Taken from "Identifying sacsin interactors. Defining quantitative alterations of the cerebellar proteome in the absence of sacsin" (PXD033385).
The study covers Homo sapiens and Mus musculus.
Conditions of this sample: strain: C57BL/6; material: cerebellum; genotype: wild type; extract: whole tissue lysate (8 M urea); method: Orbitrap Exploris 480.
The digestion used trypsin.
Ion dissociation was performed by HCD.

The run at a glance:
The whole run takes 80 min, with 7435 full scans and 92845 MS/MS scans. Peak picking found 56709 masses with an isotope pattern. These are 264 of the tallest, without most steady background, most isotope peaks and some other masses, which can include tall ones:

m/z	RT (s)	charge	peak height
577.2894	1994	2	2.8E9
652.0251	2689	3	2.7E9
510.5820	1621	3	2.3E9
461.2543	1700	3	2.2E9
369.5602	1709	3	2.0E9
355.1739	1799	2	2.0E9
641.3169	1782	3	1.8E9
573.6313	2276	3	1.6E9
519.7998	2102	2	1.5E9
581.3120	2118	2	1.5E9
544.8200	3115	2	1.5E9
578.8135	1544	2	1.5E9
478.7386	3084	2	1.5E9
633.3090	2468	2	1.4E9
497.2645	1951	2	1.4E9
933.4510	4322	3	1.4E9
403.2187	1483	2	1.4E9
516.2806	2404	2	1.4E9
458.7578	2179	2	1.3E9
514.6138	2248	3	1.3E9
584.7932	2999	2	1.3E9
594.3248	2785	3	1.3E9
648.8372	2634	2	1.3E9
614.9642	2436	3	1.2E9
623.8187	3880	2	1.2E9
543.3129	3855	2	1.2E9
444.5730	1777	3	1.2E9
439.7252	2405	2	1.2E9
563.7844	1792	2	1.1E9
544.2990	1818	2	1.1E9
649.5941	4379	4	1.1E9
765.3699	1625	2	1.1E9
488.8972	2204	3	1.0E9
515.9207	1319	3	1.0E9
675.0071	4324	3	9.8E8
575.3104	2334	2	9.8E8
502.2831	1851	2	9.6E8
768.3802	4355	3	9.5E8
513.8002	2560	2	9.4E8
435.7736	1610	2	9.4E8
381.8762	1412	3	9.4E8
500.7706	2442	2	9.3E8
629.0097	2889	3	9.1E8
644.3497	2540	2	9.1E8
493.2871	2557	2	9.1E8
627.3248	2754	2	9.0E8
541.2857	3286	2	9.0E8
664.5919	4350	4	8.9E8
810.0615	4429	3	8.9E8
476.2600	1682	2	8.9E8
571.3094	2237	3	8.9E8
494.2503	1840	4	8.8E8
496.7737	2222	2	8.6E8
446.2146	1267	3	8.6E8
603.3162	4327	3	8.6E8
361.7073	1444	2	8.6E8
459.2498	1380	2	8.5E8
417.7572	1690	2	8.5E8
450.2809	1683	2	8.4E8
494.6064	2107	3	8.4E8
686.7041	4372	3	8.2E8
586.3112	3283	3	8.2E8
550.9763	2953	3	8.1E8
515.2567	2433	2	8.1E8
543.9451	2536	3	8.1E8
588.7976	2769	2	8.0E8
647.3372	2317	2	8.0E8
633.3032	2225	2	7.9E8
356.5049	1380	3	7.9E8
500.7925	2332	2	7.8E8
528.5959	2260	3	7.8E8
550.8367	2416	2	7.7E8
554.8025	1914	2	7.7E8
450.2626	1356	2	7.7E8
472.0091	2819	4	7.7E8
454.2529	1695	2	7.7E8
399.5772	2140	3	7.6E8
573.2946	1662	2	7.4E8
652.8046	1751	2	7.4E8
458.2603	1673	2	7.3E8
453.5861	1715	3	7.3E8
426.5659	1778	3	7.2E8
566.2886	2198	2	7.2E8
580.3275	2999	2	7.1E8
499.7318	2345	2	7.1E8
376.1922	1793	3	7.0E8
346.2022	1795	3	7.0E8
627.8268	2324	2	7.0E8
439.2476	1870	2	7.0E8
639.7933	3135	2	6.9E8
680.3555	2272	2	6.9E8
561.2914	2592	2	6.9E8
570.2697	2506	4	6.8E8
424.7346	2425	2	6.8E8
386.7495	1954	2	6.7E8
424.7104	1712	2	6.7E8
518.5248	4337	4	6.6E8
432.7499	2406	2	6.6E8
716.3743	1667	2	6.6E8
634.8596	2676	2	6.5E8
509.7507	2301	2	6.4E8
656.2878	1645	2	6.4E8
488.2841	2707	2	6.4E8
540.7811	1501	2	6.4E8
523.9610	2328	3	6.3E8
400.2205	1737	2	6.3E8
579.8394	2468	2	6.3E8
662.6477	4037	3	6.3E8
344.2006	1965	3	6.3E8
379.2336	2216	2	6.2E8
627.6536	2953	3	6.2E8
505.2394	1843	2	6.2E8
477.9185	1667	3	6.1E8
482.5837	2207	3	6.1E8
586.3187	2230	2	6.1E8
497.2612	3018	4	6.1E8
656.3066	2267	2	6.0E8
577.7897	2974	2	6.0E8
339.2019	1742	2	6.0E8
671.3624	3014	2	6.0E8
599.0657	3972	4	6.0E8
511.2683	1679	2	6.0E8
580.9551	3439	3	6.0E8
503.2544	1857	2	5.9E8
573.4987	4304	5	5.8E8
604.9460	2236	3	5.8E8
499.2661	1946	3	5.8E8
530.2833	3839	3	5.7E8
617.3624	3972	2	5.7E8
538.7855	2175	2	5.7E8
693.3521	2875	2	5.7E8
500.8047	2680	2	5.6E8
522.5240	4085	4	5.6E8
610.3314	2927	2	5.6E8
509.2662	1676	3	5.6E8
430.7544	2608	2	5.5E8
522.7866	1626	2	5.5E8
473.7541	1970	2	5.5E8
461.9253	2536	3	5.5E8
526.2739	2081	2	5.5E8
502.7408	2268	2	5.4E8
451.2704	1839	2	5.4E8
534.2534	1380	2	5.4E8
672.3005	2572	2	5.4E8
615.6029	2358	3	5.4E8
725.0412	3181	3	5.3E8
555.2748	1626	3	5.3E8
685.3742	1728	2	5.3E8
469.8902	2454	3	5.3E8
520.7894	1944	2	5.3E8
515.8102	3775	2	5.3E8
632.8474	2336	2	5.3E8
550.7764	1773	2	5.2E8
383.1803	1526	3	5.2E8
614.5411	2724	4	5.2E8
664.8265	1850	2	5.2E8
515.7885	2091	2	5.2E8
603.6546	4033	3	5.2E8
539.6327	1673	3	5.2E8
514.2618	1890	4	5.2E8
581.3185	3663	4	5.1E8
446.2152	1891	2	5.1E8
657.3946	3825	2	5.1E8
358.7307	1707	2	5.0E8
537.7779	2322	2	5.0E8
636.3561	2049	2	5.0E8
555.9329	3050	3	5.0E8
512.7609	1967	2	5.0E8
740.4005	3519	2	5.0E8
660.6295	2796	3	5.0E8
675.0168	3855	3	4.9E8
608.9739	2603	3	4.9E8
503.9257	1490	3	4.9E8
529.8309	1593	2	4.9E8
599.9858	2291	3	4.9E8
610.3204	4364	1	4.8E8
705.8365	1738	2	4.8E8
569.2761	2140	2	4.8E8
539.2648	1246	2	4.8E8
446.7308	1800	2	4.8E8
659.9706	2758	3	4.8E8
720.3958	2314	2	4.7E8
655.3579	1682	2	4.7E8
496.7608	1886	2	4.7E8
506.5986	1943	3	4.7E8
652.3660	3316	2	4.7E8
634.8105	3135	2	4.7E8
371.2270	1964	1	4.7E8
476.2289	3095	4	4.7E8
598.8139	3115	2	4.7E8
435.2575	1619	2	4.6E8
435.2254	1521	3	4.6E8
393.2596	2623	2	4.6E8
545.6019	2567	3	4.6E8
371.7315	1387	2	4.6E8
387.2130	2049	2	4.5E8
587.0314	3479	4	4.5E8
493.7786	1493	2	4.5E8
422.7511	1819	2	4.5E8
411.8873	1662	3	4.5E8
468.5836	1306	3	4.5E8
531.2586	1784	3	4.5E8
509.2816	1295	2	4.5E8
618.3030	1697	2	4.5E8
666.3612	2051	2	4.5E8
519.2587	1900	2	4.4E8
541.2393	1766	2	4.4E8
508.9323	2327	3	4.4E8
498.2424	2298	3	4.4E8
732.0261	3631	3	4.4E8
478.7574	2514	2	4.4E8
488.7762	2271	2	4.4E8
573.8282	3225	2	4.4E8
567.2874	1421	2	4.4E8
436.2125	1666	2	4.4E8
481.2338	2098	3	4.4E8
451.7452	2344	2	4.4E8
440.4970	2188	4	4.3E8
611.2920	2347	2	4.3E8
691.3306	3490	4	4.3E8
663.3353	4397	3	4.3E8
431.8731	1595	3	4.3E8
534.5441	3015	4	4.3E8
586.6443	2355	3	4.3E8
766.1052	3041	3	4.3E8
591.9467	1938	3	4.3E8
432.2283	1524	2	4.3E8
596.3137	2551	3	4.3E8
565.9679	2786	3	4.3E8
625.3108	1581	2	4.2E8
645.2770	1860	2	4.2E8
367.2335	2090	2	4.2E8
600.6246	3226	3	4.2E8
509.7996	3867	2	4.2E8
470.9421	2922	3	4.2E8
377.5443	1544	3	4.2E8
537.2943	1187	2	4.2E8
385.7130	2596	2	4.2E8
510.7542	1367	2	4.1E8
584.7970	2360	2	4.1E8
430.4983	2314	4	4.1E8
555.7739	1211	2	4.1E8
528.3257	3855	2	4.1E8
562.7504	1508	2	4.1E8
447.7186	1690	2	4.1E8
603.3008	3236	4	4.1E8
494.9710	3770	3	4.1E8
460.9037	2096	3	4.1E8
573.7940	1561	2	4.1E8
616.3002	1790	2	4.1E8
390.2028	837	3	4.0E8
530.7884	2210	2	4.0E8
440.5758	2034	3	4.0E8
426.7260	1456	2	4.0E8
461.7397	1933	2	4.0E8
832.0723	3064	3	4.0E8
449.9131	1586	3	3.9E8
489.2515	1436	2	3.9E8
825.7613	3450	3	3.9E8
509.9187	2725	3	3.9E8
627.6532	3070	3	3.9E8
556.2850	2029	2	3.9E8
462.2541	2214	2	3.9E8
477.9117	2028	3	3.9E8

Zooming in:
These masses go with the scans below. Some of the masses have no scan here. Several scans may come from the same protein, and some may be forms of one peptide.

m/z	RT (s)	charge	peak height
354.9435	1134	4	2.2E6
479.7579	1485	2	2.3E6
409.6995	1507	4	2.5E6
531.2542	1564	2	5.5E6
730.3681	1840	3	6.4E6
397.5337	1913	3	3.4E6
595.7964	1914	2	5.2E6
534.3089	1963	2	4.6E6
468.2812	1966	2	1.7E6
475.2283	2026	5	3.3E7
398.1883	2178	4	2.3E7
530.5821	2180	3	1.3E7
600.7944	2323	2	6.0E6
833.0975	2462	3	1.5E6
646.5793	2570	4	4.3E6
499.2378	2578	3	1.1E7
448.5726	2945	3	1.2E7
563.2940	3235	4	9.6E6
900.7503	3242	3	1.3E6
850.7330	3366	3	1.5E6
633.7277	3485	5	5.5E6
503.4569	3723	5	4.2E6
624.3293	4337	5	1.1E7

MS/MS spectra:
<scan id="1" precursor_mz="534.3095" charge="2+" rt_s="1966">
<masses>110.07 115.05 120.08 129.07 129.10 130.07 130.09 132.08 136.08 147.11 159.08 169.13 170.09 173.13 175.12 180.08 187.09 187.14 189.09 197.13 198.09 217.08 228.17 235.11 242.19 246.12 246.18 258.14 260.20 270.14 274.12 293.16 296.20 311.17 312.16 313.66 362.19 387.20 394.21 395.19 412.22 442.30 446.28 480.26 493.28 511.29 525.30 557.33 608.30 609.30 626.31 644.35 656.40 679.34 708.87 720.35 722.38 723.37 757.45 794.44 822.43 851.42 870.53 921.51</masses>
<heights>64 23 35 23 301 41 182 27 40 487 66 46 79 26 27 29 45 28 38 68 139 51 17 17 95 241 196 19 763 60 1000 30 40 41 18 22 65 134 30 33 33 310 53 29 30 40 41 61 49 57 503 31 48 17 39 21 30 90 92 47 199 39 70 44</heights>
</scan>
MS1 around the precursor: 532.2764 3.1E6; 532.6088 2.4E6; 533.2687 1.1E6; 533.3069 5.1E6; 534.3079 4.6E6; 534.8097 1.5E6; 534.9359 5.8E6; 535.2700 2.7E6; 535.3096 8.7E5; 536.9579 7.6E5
Suggested sequence: QS(-h2o)LTVDPVVK
Conf.: 90%
Source protein: Heat shock 70 kDa protein 4 (Hspa4, Q61316)
Peak labels: 129.10 -> y1-H2O; 130.09 -> y1-NH3; 147.11 -> y1; 169.13 -> internal PV-CO; 170.09 -> a2; 180.08 -> b2-H2O; 197.13 -> internal PV; 198.09 -> b2; 228.17 -> y2-H2O; 246.18 -> y2; 293.16 -> b3-H2O; 296.20 -> internal PVV; 311.17 -> b3; 312.16 -> internal VDP; 394.21 -> b4-H2O; 395.19 -> b4-NH3; 412.22 -> b4; 442.30 -> y4; 493.28 -> b5-H2O; 511.29 -> b5; 525.30 -> precursor-H2O++; 557.33 -> y5; 608.30 -> b6-H2O; 626.31 -> b6; 656.40 -> y6; 723.37 -> b7; 757.45 -> y7; 794.44 -> a8; 822.43 -> b8; 870.53 -> y8; 921.51 -> b9

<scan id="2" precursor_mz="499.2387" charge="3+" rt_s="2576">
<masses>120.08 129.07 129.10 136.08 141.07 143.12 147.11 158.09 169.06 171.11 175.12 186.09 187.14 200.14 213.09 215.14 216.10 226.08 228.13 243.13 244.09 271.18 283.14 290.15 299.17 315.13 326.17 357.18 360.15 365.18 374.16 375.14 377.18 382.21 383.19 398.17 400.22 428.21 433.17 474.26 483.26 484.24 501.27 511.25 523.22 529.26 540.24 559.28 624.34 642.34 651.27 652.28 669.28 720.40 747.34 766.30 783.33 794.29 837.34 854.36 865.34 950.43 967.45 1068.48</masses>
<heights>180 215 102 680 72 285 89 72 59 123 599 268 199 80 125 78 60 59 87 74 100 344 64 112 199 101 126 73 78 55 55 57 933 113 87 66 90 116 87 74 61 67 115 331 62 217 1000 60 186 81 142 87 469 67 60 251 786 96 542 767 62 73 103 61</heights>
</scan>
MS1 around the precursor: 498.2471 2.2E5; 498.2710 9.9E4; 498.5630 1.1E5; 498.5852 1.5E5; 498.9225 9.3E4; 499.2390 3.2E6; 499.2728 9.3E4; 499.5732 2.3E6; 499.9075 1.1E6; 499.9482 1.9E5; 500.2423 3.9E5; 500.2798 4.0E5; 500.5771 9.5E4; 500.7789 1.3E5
Suggested sequence: AGGIETIANEYSDR
Conf.: 99%
Source protein: Heat shock 70 kDa protein 4 (Hspa4, Q61316)
Peak labels: 129.07 -> b2; 136.08 -> imm Y; 143.12 -> internal GI-CO; 158.09 -> a3; 171.11 -> internal GI; 175.12 -> y1; 186.09 -> b3; 187.14 -> internal TI-CO; 215.14 -> internal TI; 216.10 -> internal NE-CO; 226.08 -> internal NE-H2O; 228.13 -> internal GGI; 243.13 -> internal IE; 244.09 -> internal NE; 271.18 -> a4; 290.15 -> y2; 299.17 -> b4; 315.13 -> internal ANE; 357.18 -> internal GGIE; 360.15 -> y3-NH3; 377.18 -> y3; 400.22 -> a5; 428.21 -> b5; 501.27 -> a6; 511.25 -> b6-H2O; 523.22 -> y4-NH3; 529.26 -> b6; 540.24 -> y4; 624.34 -> b7-H2O; 642.34 -> b7; 651.27 -> y5-H2O; 669.28 -> y5; 766.30 -> y6-NH3; 783.33 -> y6; 837.34 -> y7-NH3; 854.36 -> y7; 950.43 -> y8-NH3; 967.45 -> y8

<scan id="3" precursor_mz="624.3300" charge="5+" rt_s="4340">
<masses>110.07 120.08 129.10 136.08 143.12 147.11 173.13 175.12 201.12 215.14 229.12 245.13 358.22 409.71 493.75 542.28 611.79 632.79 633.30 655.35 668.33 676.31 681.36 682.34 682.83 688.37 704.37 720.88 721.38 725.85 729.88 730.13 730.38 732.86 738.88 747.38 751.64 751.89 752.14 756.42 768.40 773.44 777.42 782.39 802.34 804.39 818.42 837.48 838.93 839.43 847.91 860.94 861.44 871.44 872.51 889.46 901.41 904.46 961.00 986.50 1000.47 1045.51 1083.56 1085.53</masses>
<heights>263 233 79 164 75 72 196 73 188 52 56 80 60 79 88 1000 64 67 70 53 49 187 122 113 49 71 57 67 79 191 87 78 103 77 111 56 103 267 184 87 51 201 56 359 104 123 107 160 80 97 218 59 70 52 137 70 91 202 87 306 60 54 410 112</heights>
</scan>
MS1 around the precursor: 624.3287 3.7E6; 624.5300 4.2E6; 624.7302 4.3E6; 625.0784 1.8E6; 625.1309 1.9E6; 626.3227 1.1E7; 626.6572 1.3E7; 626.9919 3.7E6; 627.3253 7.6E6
Suggested sequence: ISNADERLEAVHEVLMLLPPAHYETLR via the M+1 peak
Conf.: 99%
Source protein: Chimaerin (Chn2, Q3V2R3)
Peak labels: 110.07 -> imm H; 136.08 -> imm Y; 173.13 -> a2; 175.12 -> y1; 201.12 -> b2; 215.14 -> internal TL; 229.12 -> internal EV; 245.13 -> internal LM; 358.22 -> internal LML; 409.71 -> y6++; 493.75 -> y8++; 542.28 -> y9++; 668.33 -> b12++; 681.36 -> y5; 720.88 -> y12++; 721.38 -> y12++ 13C; 732.86 -> b13++; 782.39 -> b14++; 818.42 -> y6; 838.93 -> b15++; 839.43 -> b15++ 13C; 871.44 -> y7-H2O; 889.46 -> y7; 904.46 -> b16++; 961.00 -> b17++; 986.50 -> y8; 1083.56 -> y9

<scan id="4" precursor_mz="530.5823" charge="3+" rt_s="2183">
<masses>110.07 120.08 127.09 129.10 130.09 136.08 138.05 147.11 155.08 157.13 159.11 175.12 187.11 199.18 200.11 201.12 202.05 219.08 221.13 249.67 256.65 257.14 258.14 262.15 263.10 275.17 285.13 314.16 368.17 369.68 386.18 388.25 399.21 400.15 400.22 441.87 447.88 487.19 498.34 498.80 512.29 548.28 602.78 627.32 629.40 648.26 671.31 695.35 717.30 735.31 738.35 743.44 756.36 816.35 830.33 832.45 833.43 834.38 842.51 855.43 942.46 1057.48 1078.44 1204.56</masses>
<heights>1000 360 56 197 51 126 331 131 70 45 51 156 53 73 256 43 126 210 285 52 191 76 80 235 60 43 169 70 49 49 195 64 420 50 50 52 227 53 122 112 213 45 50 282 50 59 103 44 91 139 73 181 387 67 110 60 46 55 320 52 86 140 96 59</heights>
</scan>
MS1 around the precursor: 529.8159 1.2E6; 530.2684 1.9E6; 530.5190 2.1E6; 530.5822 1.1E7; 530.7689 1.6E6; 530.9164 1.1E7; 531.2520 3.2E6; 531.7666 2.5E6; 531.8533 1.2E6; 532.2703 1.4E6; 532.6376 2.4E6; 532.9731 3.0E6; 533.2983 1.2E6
Suggested sequence: TFHFDSVEDIHSR
Conf.: 99%
Source protein: Leukocyte elastase inhibitor A (Serpinb1a, Q9D154)
Peak labels: 110.07 -> imm H; 120.08 -> imm F; 159.11 -> internal SV-CO; 175.12 -> y1; 187.11 -> internal SV; 200.11 -> y3++; 221.13 -> a2; 256.65 -> y4++; 257.14 -> internal FH-CO; 262.15 -> y2; 263.10 -> internal FD; 285.13 -> internal FH; 314.16 -> y5++; 368.17 -> b3-H2O; 369.68 -> y6-H2O++; 386.18 -> b3; 399.21 -> y3; 447.88 -> y11+++; 487.19 -> internal HFDS; 512.29 -> y4; 602.78 -> y10++; 627.32 -> y5; 671.31 -> y11++; 717.30 -> b6-H2O; 735.31 -> b6; 738.35 -> y6-H2O; 756.36 -> y6; 834.38 -> b7; 855.43 -> y7; 942.46 -> y8; 1057.48 -> y9; 1078.44 -> b9; 1204.56 -> y10
Probable second peptide in the scan: AM(ox)VNLQIQK [z=2] - 147.11 -> y1; 219.08 -> b2; 275.17 -> y2; 388.25 -> y3; 629.40 -> y5; 743.44 -> y6; 842.51 -> y7

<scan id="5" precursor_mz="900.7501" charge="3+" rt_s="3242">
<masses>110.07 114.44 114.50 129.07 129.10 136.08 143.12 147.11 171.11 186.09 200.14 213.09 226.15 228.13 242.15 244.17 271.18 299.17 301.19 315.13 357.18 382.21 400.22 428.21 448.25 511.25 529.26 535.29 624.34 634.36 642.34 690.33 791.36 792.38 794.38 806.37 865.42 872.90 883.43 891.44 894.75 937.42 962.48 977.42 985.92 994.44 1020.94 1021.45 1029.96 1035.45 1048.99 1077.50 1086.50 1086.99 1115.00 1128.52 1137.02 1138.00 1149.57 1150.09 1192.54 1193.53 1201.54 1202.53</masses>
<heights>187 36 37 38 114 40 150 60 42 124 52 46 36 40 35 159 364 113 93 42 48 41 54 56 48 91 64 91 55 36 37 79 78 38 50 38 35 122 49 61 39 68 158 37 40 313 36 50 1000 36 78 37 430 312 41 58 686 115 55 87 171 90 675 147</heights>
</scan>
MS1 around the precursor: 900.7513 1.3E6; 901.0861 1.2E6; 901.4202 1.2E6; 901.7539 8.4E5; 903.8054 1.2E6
Relative to scan 2, this peptide measures about 1204.53 Da heavier. The peaks in common include scan 2's b2, b3, b4, b5, b6 and b7.
Suggested sequence: AGGIETIANEYSDRC(cam)TPAC(cam)VSFGPK
Conf.: 99%
Source protein: Heat shock 70 kDa protein 4 (Hspa4, Q61316)
Peak labels: 129.07 -> b2; 129.10 -> y1-H2O; 136.08 -> imm Y; 143.12 -> internal GI-CO; 147.11 -> y1; 171.11 -> internal GI; 186.09 -> b3; 226.15 -> y2-H2O; 228.13 -> internal GGI; 244.17 -> y2; 271.18 -> a4; 299.17 -> b4; 301.19 -> y3; 315.13 -> internal ANE; 357.18 -> internal GGIE; 400.22 -> a5; 428.21 -> b5; 448.25 -> y4; 511.25 -> b6-H2O; 529.26 -> b6; 535.29 -> y5; 624.34 -> b7-H2O; 634.36 -> y6; 642.34 -> b7; 690.33 -> y12++; 791.36 -> y14++; 865.42 -> y8; 872.90 -> y15++; 894.75 -> precursor-H2O+++; 937.42 -> y16++; 962.48 -> y9; 985.92 -> y17-NH3++; 994.44 -> y17++; 1020.94 -> y18-H2O++; 1029.96 -> y18++; 1077.50 -> y19-H2O++; 1086.50 -> y19++; 1128.52 -> y20-NH3++; 1137.02 -> y20++; 1192.54 -> y21-H2O++; 1201.54 -> y21++

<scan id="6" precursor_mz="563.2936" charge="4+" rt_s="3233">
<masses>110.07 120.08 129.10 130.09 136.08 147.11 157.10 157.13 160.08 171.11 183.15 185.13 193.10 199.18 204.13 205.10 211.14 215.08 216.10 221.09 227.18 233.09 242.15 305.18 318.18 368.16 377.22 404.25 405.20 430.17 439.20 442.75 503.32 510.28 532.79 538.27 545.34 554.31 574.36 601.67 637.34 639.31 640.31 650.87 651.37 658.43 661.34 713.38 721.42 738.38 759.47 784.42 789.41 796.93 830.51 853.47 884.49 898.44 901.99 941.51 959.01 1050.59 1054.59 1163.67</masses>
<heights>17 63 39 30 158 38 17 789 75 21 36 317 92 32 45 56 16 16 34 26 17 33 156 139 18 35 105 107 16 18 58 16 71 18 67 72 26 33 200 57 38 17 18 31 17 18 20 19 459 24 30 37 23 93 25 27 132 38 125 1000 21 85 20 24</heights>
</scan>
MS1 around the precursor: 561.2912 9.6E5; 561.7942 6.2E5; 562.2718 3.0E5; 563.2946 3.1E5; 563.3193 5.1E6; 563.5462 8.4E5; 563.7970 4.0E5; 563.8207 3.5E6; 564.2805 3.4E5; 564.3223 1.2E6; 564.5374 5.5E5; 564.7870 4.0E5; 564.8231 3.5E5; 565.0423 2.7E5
Suggested sequence: MTTNPIYEHIGYATLLREK
Conf.: 99%
Source protein: Chimaerin (Chn2, Q3V2R3)
Peak labels: 110.07 -> imm H; 129.10 -> y1-H2O; 130.09 -> y1-NH3; 136.08 -> imm Y; 147.11 -> y1; 205.10 -> a2; 215.08 -> b2-H2O; 233.09 -> b2; 430.17 -> b4-H2O; 545.34 -> y4; 601.67 -> y15+++; 640.31 -> b6-H2O; 650.87 -> y11++; 658.43 -> y5; 759.47 -> y6; 796.93 -> y13++; 830.51 -> y7; 853.47 -> y14++; 901.99 -> y15++; 959.01 -> y16++; 1050.59 -> y9; 1163.67 -> y10
Probable second peptide in the scan: ALGYFAVVTGK [z=2] - 185.13 -> b2; 204.13 -> y2; 242.15 -> b3; 305.18 -> y3; 404.25 -> y4; 503.32 -> y5; 574.36 -> y6; 721.42 -> y7; 884.49 -> y8; 941.51 -> y9; 1054.59 -> y10

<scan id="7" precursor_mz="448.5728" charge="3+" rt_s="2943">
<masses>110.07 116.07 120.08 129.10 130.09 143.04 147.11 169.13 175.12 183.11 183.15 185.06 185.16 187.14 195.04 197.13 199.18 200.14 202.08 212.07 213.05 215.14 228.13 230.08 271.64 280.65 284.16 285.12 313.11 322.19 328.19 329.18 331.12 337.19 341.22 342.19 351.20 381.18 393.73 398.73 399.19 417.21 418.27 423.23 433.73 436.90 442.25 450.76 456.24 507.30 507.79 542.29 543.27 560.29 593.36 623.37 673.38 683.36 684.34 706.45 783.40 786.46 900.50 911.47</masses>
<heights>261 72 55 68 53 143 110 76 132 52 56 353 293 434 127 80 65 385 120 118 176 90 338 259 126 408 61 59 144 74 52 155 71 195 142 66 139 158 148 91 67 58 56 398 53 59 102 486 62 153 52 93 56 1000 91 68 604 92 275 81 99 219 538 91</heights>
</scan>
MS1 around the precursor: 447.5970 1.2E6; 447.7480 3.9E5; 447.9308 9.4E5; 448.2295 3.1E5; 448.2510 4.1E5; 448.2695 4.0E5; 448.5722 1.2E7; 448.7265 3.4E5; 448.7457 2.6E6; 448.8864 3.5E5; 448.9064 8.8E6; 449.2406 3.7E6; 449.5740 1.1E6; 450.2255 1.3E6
Suggested sequence: DNTINLIHTFR
Conf.: 99%
Source protein: Actin-related protein 2/3 complex subunit 2 (Arpc2, Q9CVB6)
Peak labels: 110.07 -> imm H; 120.08 -> imm F; 175.12 -> y1; 187.14 -> internal TI-CO; 197.13 -> internal TI-H2O; 200.14 -> internal IN-CO; 202.08 -> a2; 212.07 -> b2-H2O; 213.05 -> b2-NH3; 215.14 -> internal TI; 228.13 -> internal IN; 230.08 -> b2; 271.64 -> y4-H2O++; 280.65 -> y4++; 313.11 -> b3-H2O; 322.19 -> y2; 328.19 -> y5-H2O++; 329.18 -> internal NTI; 331.12 -> b3; 337.19 -> y5++; 341.22 -> internal INL; 393.73 -> y6++; 423.23 -> y3; 450.76 -> y7++; 507.30 -> y8++; 542.29 -> y4-H2O; 543.27 -> y4-NH3; 560.29 -> y4; 673.38 -> y5; 786.46 -> y6; 900.50 -> y7

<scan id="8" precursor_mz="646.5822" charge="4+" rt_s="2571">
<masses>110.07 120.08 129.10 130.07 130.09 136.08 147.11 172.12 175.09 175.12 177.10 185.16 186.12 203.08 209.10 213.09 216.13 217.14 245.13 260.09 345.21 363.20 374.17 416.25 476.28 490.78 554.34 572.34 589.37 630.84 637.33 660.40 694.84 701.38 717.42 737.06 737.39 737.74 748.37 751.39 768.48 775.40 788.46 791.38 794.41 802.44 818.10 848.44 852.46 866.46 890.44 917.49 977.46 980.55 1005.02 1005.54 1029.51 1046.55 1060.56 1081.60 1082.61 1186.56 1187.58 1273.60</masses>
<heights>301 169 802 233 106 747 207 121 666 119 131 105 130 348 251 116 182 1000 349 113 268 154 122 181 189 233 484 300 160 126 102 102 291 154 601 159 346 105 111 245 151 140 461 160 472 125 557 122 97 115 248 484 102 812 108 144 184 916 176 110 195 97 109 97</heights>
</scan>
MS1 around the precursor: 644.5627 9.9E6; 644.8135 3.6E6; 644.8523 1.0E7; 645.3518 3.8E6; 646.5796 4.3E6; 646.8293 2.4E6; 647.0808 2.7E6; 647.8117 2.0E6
Suggested sequence: MAGDSLYSRFPYSKPDTLPGPRK
Conf.: 90%
Source protein: Actin-binding LIM protein 2 (Ablim2, Q8BL65)
Peak labels: 120.08 -> imm F; 129.10 -> y1-H2O; 130.09 -> y1-NH3; 136.08 -> imm Y; 147.11 -> y1; 175.09 -> a2; 203.08 -> b2; 490.78 -> y9++; 554.34 -> y5; 737.06 -> y19+++; 737.39 -> y19+++ 13C; 768.48 -> y7; 775.40 -> y20+++; 794.41 -> y21+++; 818.10 -> y22+++; 980.55 -> y9; 1005.02 -> y17++

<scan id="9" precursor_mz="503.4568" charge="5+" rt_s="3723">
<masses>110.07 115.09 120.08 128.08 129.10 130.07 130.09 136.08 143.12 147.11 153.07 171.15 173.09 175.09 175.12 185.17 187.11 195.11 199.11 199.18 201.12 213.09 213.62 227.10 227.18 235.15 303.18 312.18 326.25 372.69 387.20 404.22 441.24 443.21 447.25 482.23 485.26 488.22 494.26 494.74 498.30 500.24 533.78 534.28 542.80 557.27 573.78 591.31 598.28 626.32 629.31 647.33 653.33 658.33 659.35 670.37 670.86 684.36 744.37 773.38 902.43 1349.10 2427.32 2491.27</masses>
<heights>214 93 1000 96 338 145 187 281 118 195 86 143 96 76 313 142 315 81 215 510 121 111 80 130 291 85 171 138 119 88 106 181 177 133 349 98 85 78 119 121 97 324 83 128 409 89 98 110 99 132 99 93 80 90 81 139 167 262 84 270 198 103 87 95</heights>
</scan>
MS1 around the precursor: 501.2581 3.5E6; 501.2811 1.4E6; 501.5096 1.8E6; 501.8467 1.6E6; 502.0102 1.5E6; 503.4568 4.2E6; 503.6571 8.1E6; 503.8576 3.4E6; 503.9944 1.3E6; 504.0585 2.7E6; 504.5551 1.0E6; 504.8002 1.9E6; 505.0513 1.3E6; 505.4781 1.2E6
Suggested sequence: LRLDTNTRNPWFPEFWQHR
Conf.: 99%
Source protein: Metabotropic glutamate receptor 1 (Grm1, P97772)
Peak labels: 110.07 -> imm H; 120.08 -> imm F; 175.12 -> y1; 312.18 -> y2; 387.20 -> y5++; 498.30 -> b4; 500.24 -> y7++; 534.28 -> b9-NH3++; 542.80 -> b9++; 573.78 -> y8++; 626.32 -> y4; 684.36 -> b11++; 773.38 -> y5; 902.43 -> y6

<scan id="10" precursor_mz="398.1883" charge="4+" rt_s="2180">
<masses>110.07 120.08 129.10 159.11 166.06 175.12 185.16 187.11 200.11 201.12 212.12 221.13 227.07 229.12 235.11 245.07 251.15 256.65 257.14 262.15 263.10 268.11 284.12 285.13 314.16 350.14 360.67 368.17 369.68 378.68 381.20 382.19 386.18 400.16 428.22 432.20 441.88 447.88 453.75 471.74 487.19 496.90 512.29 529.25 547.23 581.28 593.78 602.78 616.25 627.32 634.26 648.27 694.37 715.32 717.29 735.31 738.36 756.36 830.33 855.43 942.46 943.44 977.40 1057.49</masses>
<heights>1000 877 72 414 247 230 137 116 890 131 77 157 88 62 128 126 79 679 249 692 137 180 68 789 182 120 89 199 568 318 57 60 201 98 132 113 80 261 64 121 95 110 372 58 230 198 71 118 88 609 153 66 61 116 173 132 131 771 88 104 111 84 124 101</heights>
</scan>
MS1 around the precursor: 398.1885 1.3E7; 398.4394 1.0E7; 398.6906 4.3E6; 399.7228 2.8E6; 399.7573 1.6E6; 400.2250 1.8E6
Same neutral mass as scan 4, at another charge and at about the same time. Recurring here: scan 4's y5, y5++, y6, y7, y8, y9, y10++ and y11+++.
Suggested sequence: TFHFDSVEDIHSR
Conf.: 99%
Source protein: Leukocyte elastase inhibitor A (Serpinb1a, Q9D154)
Peak labels: 110.07 -> imm H; 120.08 -> imm F; 159.11 -> internal SV-CO; 175.12 -> y1; 187.11 -> internal SV; 200.11 -> y3++; 201.12 -> internal VE-CO; 221.13 -> a2; 227.07 -> internal ED-H2O; 229.12 -> internal VE; 235.11 -> internal FD-CO; 245.07 -> internal ED; 251.15 -> internal IH; 256.65 -> y4++; 257.14 -> internal FH-CO; 262.15 -> y2; 263.10 -> internal FD; 285.13 -> internal FH; 314.16 -> y5++; 368.17 -> b3-H2O; 369.68 -> y6-H2O++; 378.68 -> y6++; 381.20 -> y3-H2O; 382.19 -> y3-NH3; 386.18 -> b3; 400.16 -> internal HFD; 428.22 -> y7++; 432.20 -> internal FHF; 447.88 -> y11+++; 471.74 -> y8++; 487.19 -> internal HFDS; 496.90 -> y12+++; 512.29 -> y4; 529.25 -> y9++; 547.23 -> internal FHFD; 593.78 -> y10-H2O++; 602.78 -> y10++; 627.32 -> y5; 648.27 -> b5; 717.29 -> b6-H2O; 735.31 -> b6; 738.36 -> y6-H2O; 756.36 -> y6; 855.43 -> y7; 942.46 -> y8; 1057.49 -> y9

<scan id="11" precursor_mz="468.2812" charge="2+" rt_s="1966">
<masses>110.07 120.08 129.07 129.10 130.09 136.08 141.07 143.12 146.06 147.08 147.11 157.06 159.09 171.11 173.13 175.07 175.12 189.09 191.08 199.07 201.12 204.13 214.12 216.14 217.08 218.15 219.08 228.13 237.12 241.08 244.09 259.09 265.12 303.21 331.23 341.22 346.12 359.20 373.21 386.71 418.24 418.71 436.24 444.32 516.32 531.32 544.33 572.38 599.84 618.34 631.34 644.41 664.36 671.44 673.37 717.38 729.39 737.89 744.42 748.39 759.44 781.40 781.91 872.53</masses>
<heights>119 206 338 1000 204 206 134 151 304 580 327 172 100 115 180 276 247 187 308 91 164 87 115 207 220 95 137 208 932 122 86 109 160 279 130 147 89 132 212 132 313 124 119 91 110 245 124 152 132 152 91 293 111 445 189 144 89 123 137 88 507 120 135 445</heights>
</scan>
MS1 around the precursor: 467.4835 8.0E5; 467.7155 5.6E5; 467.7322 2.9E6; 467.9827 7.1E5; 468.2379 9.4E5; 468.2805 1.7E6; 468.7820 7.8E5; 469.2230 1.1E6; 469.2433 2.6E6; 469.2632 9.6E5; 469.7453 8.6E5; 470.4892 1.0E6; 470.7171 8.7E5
Suggested sequence: TYVQIIAK
Conf.: 99%
Source protein: Phospholipid-transporting ATPase ABCA1 (Abca1, P41233)
Peak labels: 129.10 -> y1-H2O; 130.09 -> y1-NH3; 136.08 -> imm Y; 147.11 -> y1; 201.12 -> y2-NH3; 218.15 -> y2; 237.12 -> a2; 265.12 -> b2; 331.23 -> y3; 341.22 -> internal VQI; 444.32 -> y4; 572.38 -> y5; 671.44 -> y6

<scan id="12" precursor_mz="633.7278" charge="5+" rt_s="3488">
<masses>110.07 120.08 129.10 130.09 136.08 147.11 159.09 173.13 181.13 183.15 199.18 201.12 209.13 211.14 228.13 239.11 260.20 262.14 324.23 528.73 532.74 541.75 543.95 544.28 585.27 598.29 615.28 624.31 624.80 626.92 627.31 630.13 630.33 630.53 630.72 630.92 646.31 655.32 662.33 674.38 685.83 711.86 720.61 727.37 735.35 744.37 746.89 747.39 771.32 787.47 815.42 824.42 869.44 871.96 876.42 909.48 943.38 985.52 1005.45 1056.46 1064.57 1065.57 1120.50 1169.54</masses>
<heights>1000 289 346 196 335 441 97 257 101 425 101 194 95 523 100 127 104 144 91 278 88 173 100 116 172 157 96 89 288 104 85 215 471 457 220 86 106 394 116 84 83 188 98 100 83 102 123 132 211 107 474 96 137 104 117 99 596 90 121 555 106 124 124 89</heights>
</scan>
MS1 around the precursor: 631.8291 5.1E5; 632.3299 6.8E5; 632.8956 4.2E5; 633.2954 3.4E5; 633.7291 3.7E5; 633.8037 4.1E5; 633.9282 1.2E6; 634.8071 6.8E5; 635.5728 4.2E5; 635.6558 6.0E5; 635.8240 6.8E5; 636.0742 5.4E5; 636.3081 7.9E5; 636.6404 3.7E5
Suggested sequence: HTNATARDNTINLIHTFRDYLHYHIK
Conf.: 90%
Source protein: Actin-related protein 2/3 complex subunit 2 (Arpc2, Q9CVB6)
Peak labels: 110.07 -> imm H; 120.08 -> imm F; 129.10 -> y1-H2O; 130.09 -> y1-NH3; 136.08 -> imm Y; 147.11 -> y1; 228.13 -> internal IN; 239.11 -> b2; 260.20 -> y2; 532.74 -> b10-H2O++; 541.75 -> b10++; 543.95 -> y12+++; 544.28 -> y12+++ 13C; 598.29 -> b11++; 630.13 -> precursor-H2O^5; 630.33 -> precursor-NH3^5; 630.53 -> precursor-NH3^5 13C; 630.72 -> precursor-NH3^5 13C2; 630.92 -> precursor-NH3^5 13C3; 646.31 -> b12-H2O++; 655.32 -> b12++; 711.86 -> b13++; 735.35 -> b7-NH3; 746.89 -> y11++; 747.39 -> y11++ 13C; 815.42 -> y12++; 871.96 -> y13++; 985.52 -> y15++

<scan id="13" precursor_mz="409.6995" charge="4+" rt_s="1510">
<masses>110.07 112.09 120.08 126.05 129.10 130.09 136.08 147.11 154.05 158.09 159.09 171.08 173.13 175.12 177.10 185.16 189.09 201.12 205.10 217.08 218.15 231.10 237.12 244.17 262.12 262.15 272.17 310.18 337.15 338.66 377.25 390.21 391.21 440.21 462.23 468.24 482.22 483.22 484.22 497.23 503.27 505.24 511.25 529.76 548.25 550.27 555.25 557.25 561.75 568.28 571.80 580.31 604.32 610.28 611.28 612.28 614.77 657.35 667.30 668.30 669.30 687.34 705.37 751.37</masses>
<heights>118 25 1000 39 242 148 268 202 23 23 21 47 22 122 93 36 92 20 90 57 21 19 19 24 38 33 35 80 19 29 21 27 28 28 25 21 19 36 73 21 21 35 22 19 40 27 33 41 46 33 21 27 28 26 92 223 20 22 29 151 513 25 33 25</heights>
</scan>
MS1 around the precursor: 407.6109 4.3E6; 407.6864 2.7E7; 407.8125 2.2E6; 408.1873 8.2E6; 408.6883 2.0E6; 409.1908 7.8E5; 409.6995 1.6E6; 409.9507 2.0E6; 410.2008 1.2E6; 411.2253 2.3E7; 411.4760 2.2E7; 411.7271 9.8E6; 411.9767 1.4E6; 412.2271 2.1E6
Suggested sequence: SEEMHRLTENVYK
Conf.: 90%
Source protein: BAR/IMD domain-containing adapter protein 2 (Baiap2, Q8BKX1)
Peak labels: 110.07 -> imm H; 112.09 -> imm R-NH3; 129.10 -> y1-H2O; 130.09 -> y1-NH3; 136.08 -> imm Y; 147.11 -> y1; 189.09 -> a2; 217.08 -> b2; 262.15 -> y4++; 310.18 -> y2; 484.22 -> b8-NH3++; 497.23 -> b12+++; 503.27 -> y8-NH3++; 548.25 -> b9-H2O++; 557.25 -> b9++; 571.80 -> y9-NH3++; 580.31 -> y9++

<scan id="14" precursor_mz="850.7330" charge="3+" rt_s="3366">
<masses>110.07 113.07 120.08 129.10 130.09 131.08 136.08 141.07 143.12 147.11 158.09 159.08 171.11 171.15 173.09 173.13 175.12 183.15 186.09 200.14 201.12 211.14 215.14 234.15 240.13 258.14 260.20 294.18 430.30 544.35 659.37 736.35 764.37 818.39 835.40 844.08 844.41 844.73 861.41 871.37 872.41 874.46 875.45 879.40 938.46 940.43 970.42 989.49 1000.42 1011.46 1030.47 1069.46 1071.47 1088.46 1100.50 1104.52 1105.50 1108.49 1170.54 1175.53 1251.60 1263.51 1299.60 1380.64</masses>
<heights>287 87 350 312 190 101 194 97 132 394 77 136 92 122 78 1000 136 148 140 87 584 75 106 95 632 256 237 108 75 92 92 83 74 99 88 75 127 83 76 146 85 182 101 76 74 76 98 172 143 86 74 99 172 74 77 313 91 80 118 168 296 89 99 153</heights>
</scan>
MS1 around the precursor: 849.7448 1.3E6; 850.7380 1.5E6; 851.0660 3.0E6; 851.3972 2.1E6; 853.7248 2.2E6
Suggested sequence: SIVNN(deam)GHSFNVEFDDSQDNAVLK
Conf.: 65%
Next best: SIVN(deam)NGHSFNVEFDDSQDNAVLK (confidence 20%); SIVNNGHSFN(deam)VEFDDSQDNAVLK (confidence 5%)
Source protein: Carbonic anhydrase 2 (Ca2, P00920)
Peak labels, assuming the first: 110.07 -> imm H; 120.08 -> imm F; 129.10 -> y1-H2O; 130.09 -> y1-NH3; 143.12 -> internal AV-CO; 147.11 -> y1; 158.09 -> internal NA-CO; 171.11 -> internal AV; 173.13 -> a2; 186.09 -> internal NA; 201.12 -> b2; 260.20 -> y2; 430.30 -> y4; 544.35 -> y5; 659.37 -> y6; 844.73 -> precursor-H2O+++; 874.46 -> y8; 940.43 -> b9-NH3; 989.49 -> y9; 1011.46 -> y18++; 1071.47 -> b10; 1104.52 -> y10; 1170.54 -> b11; 1175.53 -> y21++; 1251.60 -> y11; 1299.60 -> b12; 1380.64 -> y12

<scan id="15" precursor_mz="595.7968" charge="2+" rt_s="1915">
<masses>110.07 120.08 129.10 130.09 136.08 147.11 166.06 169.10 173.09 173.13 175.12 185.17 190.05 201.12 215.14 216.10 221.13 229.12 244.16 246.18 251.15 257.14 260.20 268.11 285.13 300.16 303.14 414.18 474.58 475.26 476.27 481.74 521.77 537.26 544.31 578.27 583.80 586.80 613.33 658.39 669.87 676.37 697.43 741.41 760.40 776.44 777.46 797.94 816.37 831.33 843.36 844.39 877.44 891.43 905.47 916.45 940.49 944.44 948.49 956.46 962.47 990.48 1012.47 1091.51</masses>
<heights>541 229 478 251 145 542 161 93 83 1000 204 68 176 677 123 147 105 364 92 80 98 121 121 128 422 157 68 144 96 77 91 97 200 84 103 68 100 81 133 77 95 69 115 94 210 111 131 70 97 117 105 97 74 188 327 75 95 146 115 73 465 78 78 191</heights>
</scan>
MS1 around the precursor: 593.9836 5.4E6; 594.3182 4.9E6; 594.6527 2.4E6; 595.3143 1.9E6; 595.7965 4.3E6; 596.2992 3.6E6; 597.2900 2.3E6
Suggested sequence: VEAMFHTLDK
Conf.: 99%
Source protein: Metabotropic glutamate receptor 1 (Grm1, P97772)
Peak labels: 110.07 -> imm H; 120.08 -> imm F; 129.10 -> y1-H2O; 130.09 -> y1-NH3; 147.11 -> y1; 201.12 -> a2; 229.12 -> b2; 300.16 -> b3; 476.27 -> y4; 481.74 -> y8++; 537.26 -> y9-H2O++; 586.80 -> precursor-H2O++; 613.33 -> y5; 760.40 -> y6; 816.37 -> b7; 891.43 -> y7; 962.47 -> y8; 1091.51 -> y9

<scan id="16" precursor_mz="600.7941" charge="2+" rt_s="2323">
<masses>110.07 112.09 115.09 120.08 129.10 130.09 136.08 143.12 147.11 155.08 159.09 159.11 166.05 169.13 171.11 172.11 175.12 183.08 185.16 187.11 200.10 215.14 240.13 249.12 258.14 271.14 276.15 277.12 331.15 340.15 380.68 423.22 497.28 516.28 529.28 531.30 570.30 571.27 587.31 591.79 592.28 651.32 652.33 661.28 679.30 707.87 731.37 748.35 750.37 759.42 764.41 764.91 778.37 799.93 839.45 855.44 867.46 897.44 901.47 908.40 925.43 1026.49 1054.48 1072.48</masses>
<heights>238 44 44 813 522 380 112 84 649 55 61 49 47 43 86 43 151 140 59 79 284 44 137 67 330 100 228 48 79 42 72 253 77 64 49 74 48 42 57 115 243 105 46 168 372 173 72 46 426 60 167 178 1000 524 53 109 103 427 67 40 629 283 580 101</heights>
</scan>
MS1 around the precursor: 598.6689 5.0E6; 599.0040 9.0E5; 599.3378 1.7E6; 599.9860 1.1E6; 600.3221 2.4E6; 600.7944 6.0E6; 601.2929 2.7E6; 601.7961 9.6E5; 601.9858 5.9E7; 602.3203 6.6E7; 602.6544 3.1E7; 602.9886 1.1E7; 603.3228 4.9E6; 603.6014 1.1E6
Suggested sequence: RNCFASVFEK
Conf.: 99%
Source protein: Actin-related protein 2/3 complex subunit 2 (Arpc2, Q9CVB6)
Peak labels: 112.09 -> imm R-NH3; 120.08 -> imm F; 129.10 -> y1-H2O; 130.09 -> y1-NH3; 147.11 -> y1; 159.11 -> internal SV-CO; 187.11 -> internal SV; 249.12 -> internal FE-CO; 258.14 -> y2-H2O; 276.15 -> y2; 277.12 -> internal FE; 331.15 -> b6-H2O++; 340.15 -> b6++; 380.68 -> b7-H2O++; 423.22 -> y3; 591.79 -> precursor-H2O++; 661.28 -> b6-H2O; 679.30 -> b6; 750.37 -> a7; 778.37 -> b7; 897.44 -> a8; 908.40 -> b8-NH3; 925.43 -> b8; 1026.49 -> a9; 1054.48 -> b9

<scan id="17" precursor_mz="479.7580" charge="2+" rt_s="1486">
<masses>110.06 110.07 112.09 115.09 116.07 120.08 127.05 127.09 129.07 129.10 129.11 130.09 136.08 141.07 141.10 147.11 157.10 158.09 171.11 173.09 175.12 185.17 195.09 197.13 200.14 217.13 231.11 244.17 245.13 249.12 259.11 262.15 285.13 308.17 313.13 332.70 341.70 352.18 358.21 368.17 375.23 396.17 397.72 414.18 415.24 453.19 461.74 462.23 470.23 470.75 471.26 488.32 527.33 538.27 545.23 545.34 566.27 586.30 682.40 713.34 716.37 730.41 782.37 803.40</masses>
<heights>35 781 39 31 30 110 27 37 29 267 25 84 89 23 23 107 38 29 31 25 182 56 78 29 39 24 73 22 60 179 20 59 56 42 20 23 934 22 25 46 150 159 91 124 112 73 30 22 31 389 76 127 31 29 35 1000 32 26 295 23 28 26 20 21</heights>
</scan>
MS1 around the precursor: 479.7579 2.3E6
Suggested sequence: EFHGIISR
Conf.: 99%
Source protein: Chimaerin (Chn2, Q3V2R3)
Peak labels: 110.07 -> imm H; 112.09 -> imm R-NH3; 120.08 -> imm F; 129.11 -> imm R; 158.09 -> y1-NH3; 171.11 -> internal GI; 175.12 -> y1; 195.09 -> internal HG; 245.13 -> y2-NH3; 249.12 -> a2; 259.11 -> b2-H2O; 262.15 -> y2; 285.13 -> internal FH; 308.17 -> internal HGI; 332.70 -> y6-H2O++; 341.70 -> y6++; 358.21 -> y3-NH3; 375.23 -> y3; 396.17 -> b3-H2O; 414.18 -> b3; 415.24 -> y7++; 453.19 -> b4-H2O; 470.75 -> precursor-H2O++; 488.32 -> y4; 527.33 -> y5-H2O; 545.34 -> y5; 566.27 -> b5-H2O; 682.40 -> y6

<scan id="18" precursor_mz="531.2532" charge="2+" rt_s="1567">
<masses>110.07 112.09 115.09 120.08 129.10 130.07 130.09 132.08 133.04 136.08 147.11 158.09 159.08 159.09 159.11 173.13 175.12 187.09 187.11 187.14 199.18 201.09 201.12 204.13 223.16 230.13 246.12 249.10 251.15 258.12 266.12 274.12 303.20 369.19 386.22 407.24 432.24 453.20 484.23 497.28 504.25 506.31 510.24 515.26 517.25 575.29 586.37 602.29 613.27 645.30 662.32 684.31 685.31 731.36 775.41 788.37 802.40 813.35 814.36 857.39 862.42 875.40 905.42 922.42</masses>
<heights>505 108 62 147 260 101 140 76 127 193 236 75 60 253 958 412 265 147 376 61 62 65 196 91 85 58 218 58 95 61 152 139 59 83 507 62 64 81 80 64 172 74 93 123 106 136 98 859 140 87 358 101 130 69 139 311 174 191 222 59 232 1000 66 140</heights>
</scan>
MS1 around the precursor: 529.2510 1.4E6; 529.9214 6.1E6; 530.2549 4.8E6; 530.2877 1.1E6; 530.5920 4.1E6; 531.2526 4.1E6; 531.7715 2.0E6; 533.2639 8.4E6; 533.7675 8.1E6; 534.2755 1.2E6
Suggested sequence: SVSWSEPGGR
Conf.: 99%
Source protein: Metabotropic glutamate receptor 1 (Grm1, P97772)
Peak labels: 112.09 -> imm R-NH3; 158.09 -> y1-NH3; 159.09 -> imm W; 159.11 -> a2; 175.12 -> y1; 187.11 -> b2; 246.12 -> internal SW-CO; 274.12 -> internal SW; 369.19 -> y4-NH3; 386.22 -> y4; 515.26 -> y5; 602.29 -> y6; 788.37 -> y7; 857.39 -> y8-H2O; 875.40 -> y8
Probable second peptide in the scan: HQAFEAELSANQSR [z=3] - 266.12 -> b2; 484.23 -> b4; 504.25 -> y4; 575.29 -> y5; 613.27 -> b5; 662.32 -> y6; 684.31 -> b6; 775.41 -> y7; 813.35 -> b7

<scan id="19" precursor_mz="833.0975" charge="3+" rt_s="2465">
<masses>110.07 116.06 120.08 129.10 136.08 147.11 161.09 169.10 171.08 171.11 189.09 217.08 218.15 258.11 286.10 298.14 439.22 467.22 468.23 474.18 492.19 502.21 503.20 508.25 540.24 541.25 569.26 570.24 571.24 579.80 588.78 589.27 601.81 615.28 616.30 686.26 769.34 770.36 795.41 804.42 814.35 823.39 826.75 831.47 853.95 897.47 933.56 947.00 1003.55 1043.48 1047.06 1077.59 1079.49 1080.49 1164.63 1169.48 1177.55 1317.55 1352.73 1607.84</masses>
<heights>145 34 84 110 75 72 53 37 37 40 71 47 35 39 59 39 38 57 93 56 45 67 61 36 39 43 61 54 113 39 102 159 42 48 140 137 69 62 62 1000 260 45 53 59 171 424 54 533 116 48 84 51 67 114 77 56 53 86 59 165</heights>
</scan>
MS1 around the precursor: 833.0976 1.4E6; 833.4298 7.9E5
Suggested sequence: TSSESIVSVPASSTSGSPSRVIYAK
Conf.: 99%
Source protein: Actin-binding LIM protein 2 (Ablim2, Q8BL65)
Peak labels: 129.10 -> y1-H2O; 136.08 -> imm Y; 147.11 -> y1; 161.09 -> a2; 169.10 -> internal PA; 171.08 -> b2-H2O; 189.09 -> b2; 217.08 -> internal SE; 218.15 -> y2; 258.11 -> b3-H2O; 474.18 -> b5-H2O; 492.19 -> b5; 795.41 -> y16-H2O++; 804.42 -> y16++; 853.95 -> y17++; 897.47 -> y18++; 933.56 -> y8; 947.00 -> y19++; 1003.55 -> y20++; 1047.06 -> y21++; 1077.59 -> y10; 1164.63 -> y11; 1352.73 -> y13; 1607.84 -> y16

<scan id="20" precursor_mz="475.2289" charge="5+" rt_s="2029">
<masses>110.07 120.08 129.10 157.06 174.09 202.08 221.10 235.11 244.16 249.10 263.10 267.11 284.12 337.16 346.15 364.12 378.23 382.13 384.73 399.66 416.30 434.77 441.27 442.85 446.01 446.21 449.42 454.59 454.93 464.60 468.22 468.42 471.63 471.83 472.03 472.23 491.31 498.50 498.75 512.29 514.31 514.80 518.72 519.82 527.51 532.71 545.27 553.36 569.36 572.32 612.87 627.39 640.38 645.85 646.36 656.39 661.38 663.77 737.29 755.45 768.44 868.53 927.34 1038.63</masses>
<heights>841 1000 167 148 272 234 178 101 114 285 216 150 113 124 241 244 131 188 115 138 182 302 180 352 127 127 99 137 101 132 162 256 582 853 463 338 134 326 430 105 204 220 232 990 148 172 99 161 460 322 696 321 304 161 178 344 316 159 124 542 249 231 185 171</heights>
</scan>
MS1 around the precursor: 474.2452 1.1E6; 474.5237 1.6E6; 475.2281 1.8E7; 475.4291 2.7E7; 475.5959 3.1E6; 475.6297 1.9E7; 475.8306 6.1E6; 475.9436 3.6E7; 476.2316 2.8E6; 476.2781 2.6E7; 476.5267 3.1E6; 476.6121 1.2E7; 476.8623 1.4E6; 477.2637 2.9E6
Suggested sequence: EHDYRDEHFDFIQSHIRK
Conf.: 99%
Source protein: Cytoplasmic dynein 1 light intermediate chain 1 (Dync1li1, Q8R1Q8)
Peak labels: 110.07 -> imm H; 120.08 -> imm F; 129.10 -> y1-H2O; 249.10 -> b2-H2O; 267.11 -> b2; 364.12 -> b3-H2O; 382.13 -> b3; 384.73 -> y6++; 399.66 -> b6-H2O++; 416.30 -> y3; 441.27 -> y7++; 449.42 -> y17^5; 471.63 -> precursor-H2O^5; 471.83 -> precursor-NH3^5; 472.03 -> precursor-NH3^5 13C; 472.23 -> precursor-NH3^5 13C2; 514.80 -> y8++; 532.71 -> b8-H2O++; 553.36 -> y4; 572.32 -> y9++; 640.38 -> y5; 645.85 -> y10++; 663.77 -> b10-H2O++; 737.29 -> b11-H2O++; 768.44 -> y6; 927.34 -> b7-H2O
Probable second peptide in the scan: NSSVGLIQLNRPK [z=3] - 202.08 -> b2; 244.16 -> y2; 627.39 -> y5; 755.45 -> y6; 868.53 -> y7; 1038.63 -> y9

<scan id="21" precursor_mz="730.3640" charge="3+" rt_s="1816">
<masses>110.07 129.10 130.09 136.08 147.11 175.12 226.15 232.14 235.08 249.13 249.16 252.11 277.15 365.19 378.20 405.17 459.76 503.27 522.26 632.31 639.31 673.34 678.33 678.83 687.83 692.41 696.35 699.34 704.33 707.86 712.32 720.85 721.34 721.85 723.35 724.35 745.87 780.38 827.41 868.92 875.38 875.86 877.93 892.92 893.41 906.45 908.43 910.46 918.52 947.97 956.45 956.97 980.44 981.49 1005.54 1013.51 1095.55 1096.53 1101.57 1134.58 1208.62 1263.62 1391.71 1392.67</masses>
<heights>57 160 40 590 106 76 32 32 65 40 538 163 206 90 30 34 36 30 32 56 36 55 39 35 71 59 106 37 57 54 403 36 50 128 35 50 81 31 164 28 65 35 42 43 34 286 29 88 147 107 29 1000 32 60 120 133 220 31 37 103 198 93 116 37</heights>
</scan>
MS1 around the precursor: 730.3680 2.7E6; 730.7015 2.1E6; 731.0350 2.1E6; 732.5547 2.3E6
Suggested sequence: YLTGTYVQEESPEGGRFKK
Conf.: 99%
Source protein: Arf-GAP with GTPase, ANK repeat and PH domain-containing protein 3 (Agap3, Q8VHH5) (or a close relative)
Peak labels: 129.10 -> y1-H2O; 130.09 -> y1-NH3; 136.08 -> imm Y; 147.11 -> y1; 249.16 -> a2; 277.15 -> b2; 378.20 -> b3; 459.76 -> y8++; 503.27 -> y9++; 632.31 -> y11++; 687.83 -> y12-NH3++; 692.41 -> y6; 696.35 -> y12++; 699.34 -> b6; 724.35 -> precursor-H2O+++; 745.87 -> y13++; 780.38 -> b7-H2O; 827.41 -> y14++; 868.92 -> y15-H2O++; 877.93 -> y15++; 906.45 -> y16++; 918.52 -> y8; 947.97 -> y17-H2O++; 956.97 -> y17++; 1005.54 -> y9; 1013.51 -> y18++; 1134.58 -> y10; 1263.62 -> y11; 1391.71 -> y12

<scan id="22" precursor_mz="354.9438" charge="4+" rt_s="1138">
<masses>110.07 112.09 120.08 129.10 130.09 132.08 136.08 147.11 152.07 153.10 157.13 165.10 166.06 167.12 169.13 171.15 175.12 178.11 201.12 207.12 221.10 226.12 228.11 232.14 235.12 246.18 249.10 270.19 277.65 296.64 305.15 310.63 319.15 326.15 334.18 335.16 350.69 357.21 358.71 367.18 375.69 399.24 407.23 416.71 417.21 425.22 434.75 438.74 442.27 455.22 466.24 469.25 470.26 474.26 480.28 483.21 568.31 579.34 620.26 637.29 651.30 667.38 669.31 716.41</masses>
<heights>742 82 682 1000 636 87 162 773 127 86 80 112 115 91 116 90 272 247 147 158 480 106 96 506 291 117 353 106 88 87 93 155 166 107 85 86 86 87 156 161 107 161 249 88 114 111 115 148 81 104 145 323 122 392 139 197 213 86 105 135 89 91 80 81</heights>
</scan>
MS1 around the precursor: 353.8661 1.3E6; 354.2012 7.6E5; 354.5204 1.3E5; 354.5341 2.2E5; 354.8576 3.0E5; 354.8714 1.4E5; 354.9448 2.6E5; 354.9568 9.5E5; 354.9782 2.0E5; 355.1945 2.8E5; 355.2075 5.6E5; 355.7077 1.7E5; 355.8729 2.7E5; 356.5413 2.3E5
Suggested sequence: KNC(cam)PHIVVGT(-h2o)PGR
Conf.: 85%
Source protein: Spliceosome RNA helicase Ddx39b (Ddx39b, Q9Z1N5)
Peak labels: 110.07 -> imm H; 112.09 -> imm R-NH3; 165.10 -> y3++; 175.12 -> y1; 226.12 -> b2-NH3; 232.14 -> y2; 310.63 -> b5-NH3++; 319.15 -> b5++; 350.69 -> precursor-NH3++++; 367.18 -> b6-NH3++; 375.69 -> b6++; 416.71 -> b7-NH3++; 425.22 -> b7++; 466.24 -> b8-NH3++; 469.25 -> y5; 620.26 -> b5-NH3; 637.29 -> b5

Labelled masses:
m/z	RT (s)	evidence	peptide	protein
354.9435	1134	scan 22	KNC(cam)PHIVVGT(-h2o)PGR	Ddx39b
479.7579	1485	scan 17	EFHGIISR	Chn2
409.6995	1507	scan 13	SEEMHRLTENVYK	Baiap2
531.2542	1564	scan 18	SVSWSEPGGR	Grm1
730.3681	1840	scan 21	YLTGTYVQEESPEGGRFKK	Agap3 (or a close relative)
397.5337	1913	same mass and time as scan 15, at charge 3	VEAMFHTLDK	Grm1
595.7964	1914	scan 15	VEAMFHTLDK	Grm1
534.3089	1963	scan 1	QS(-h2o)LTVDPVVK	Hspa4
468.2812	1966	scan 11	TYVQIIAK	Abca1
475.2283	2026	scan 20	EHDYRDEHFDFIQSHIRK	Dync1li1
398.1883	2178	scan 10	TFHFDSVEDIHSR	Serpinb1a
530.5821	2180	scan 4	TFHFDSVEDIHSR	Serpinb1a
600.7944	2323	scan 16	RNCFASVFEK	Arpc2
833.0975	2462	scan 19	TSSESIVSVPASSTSGSPSRVIYAK	Ablim2
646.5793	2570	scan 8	MAGDSLYSRFPYSKPDTLPGPRK	Ablim2
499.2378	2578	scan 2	AGGIETIANEYSDR	Hspa4
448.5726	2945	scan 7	DNTINLIHTFR	Arpc2
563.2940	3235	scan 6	MTTNPIYEHIGYATLLREK	Chn2
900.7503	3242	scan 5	AGGIETIANEYSDRC(cam)TPAC(cam)VSFGPK	Hspa4
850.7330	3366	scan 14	SIVNN(deam)GHSFNVEFDDSQDNAVLK (site uncertain)	Ca2
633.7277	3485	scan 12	HTNATARDNTINLIHTFRDYLHYHIK	Arpc2
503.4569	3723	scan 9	LRLDTNTRNPWFPEFWQHR	Grm1
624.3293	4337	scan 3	ISNADERLEAVHEVLMLLPPAHYETLR via the M+1 peak	Chn2

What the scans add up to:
- Scans 1, 2 and 5: 3 peptides of Heat shock 70 kDa protein 4 (Hspa4, Q61316). These scans cover residues 20-44 and 756-765 of its 841 residues.
- Scans 3, 6 and 17: 3 peptides of Chimaerin (Chn2, Q3V2R3). These scans cover residues 59-66, 147-165 and 378-404 of its 468 residues.
- Scans 7, 12 and 16: 3 peptides of Actin-related protein 2/3 complex subunit 2 (Arpc2, Q9CVB6). These scans cover residues 118-127 and 231-256 of its 300 residues.
- Scans 8 and 19: 2 peptides of Actin-binding LIM protein 2 (Ablim2, Q8BL65). These scans cover residues 278-302 and 499-521 of its 612 residues.
- Scans 9, 15 and 18: 3 peptides of Metabotropic glutamate receptor 1 (Grm1, P97772). These scans cover residues 79-88, 357-375 and 892-901 of its 1199 residues.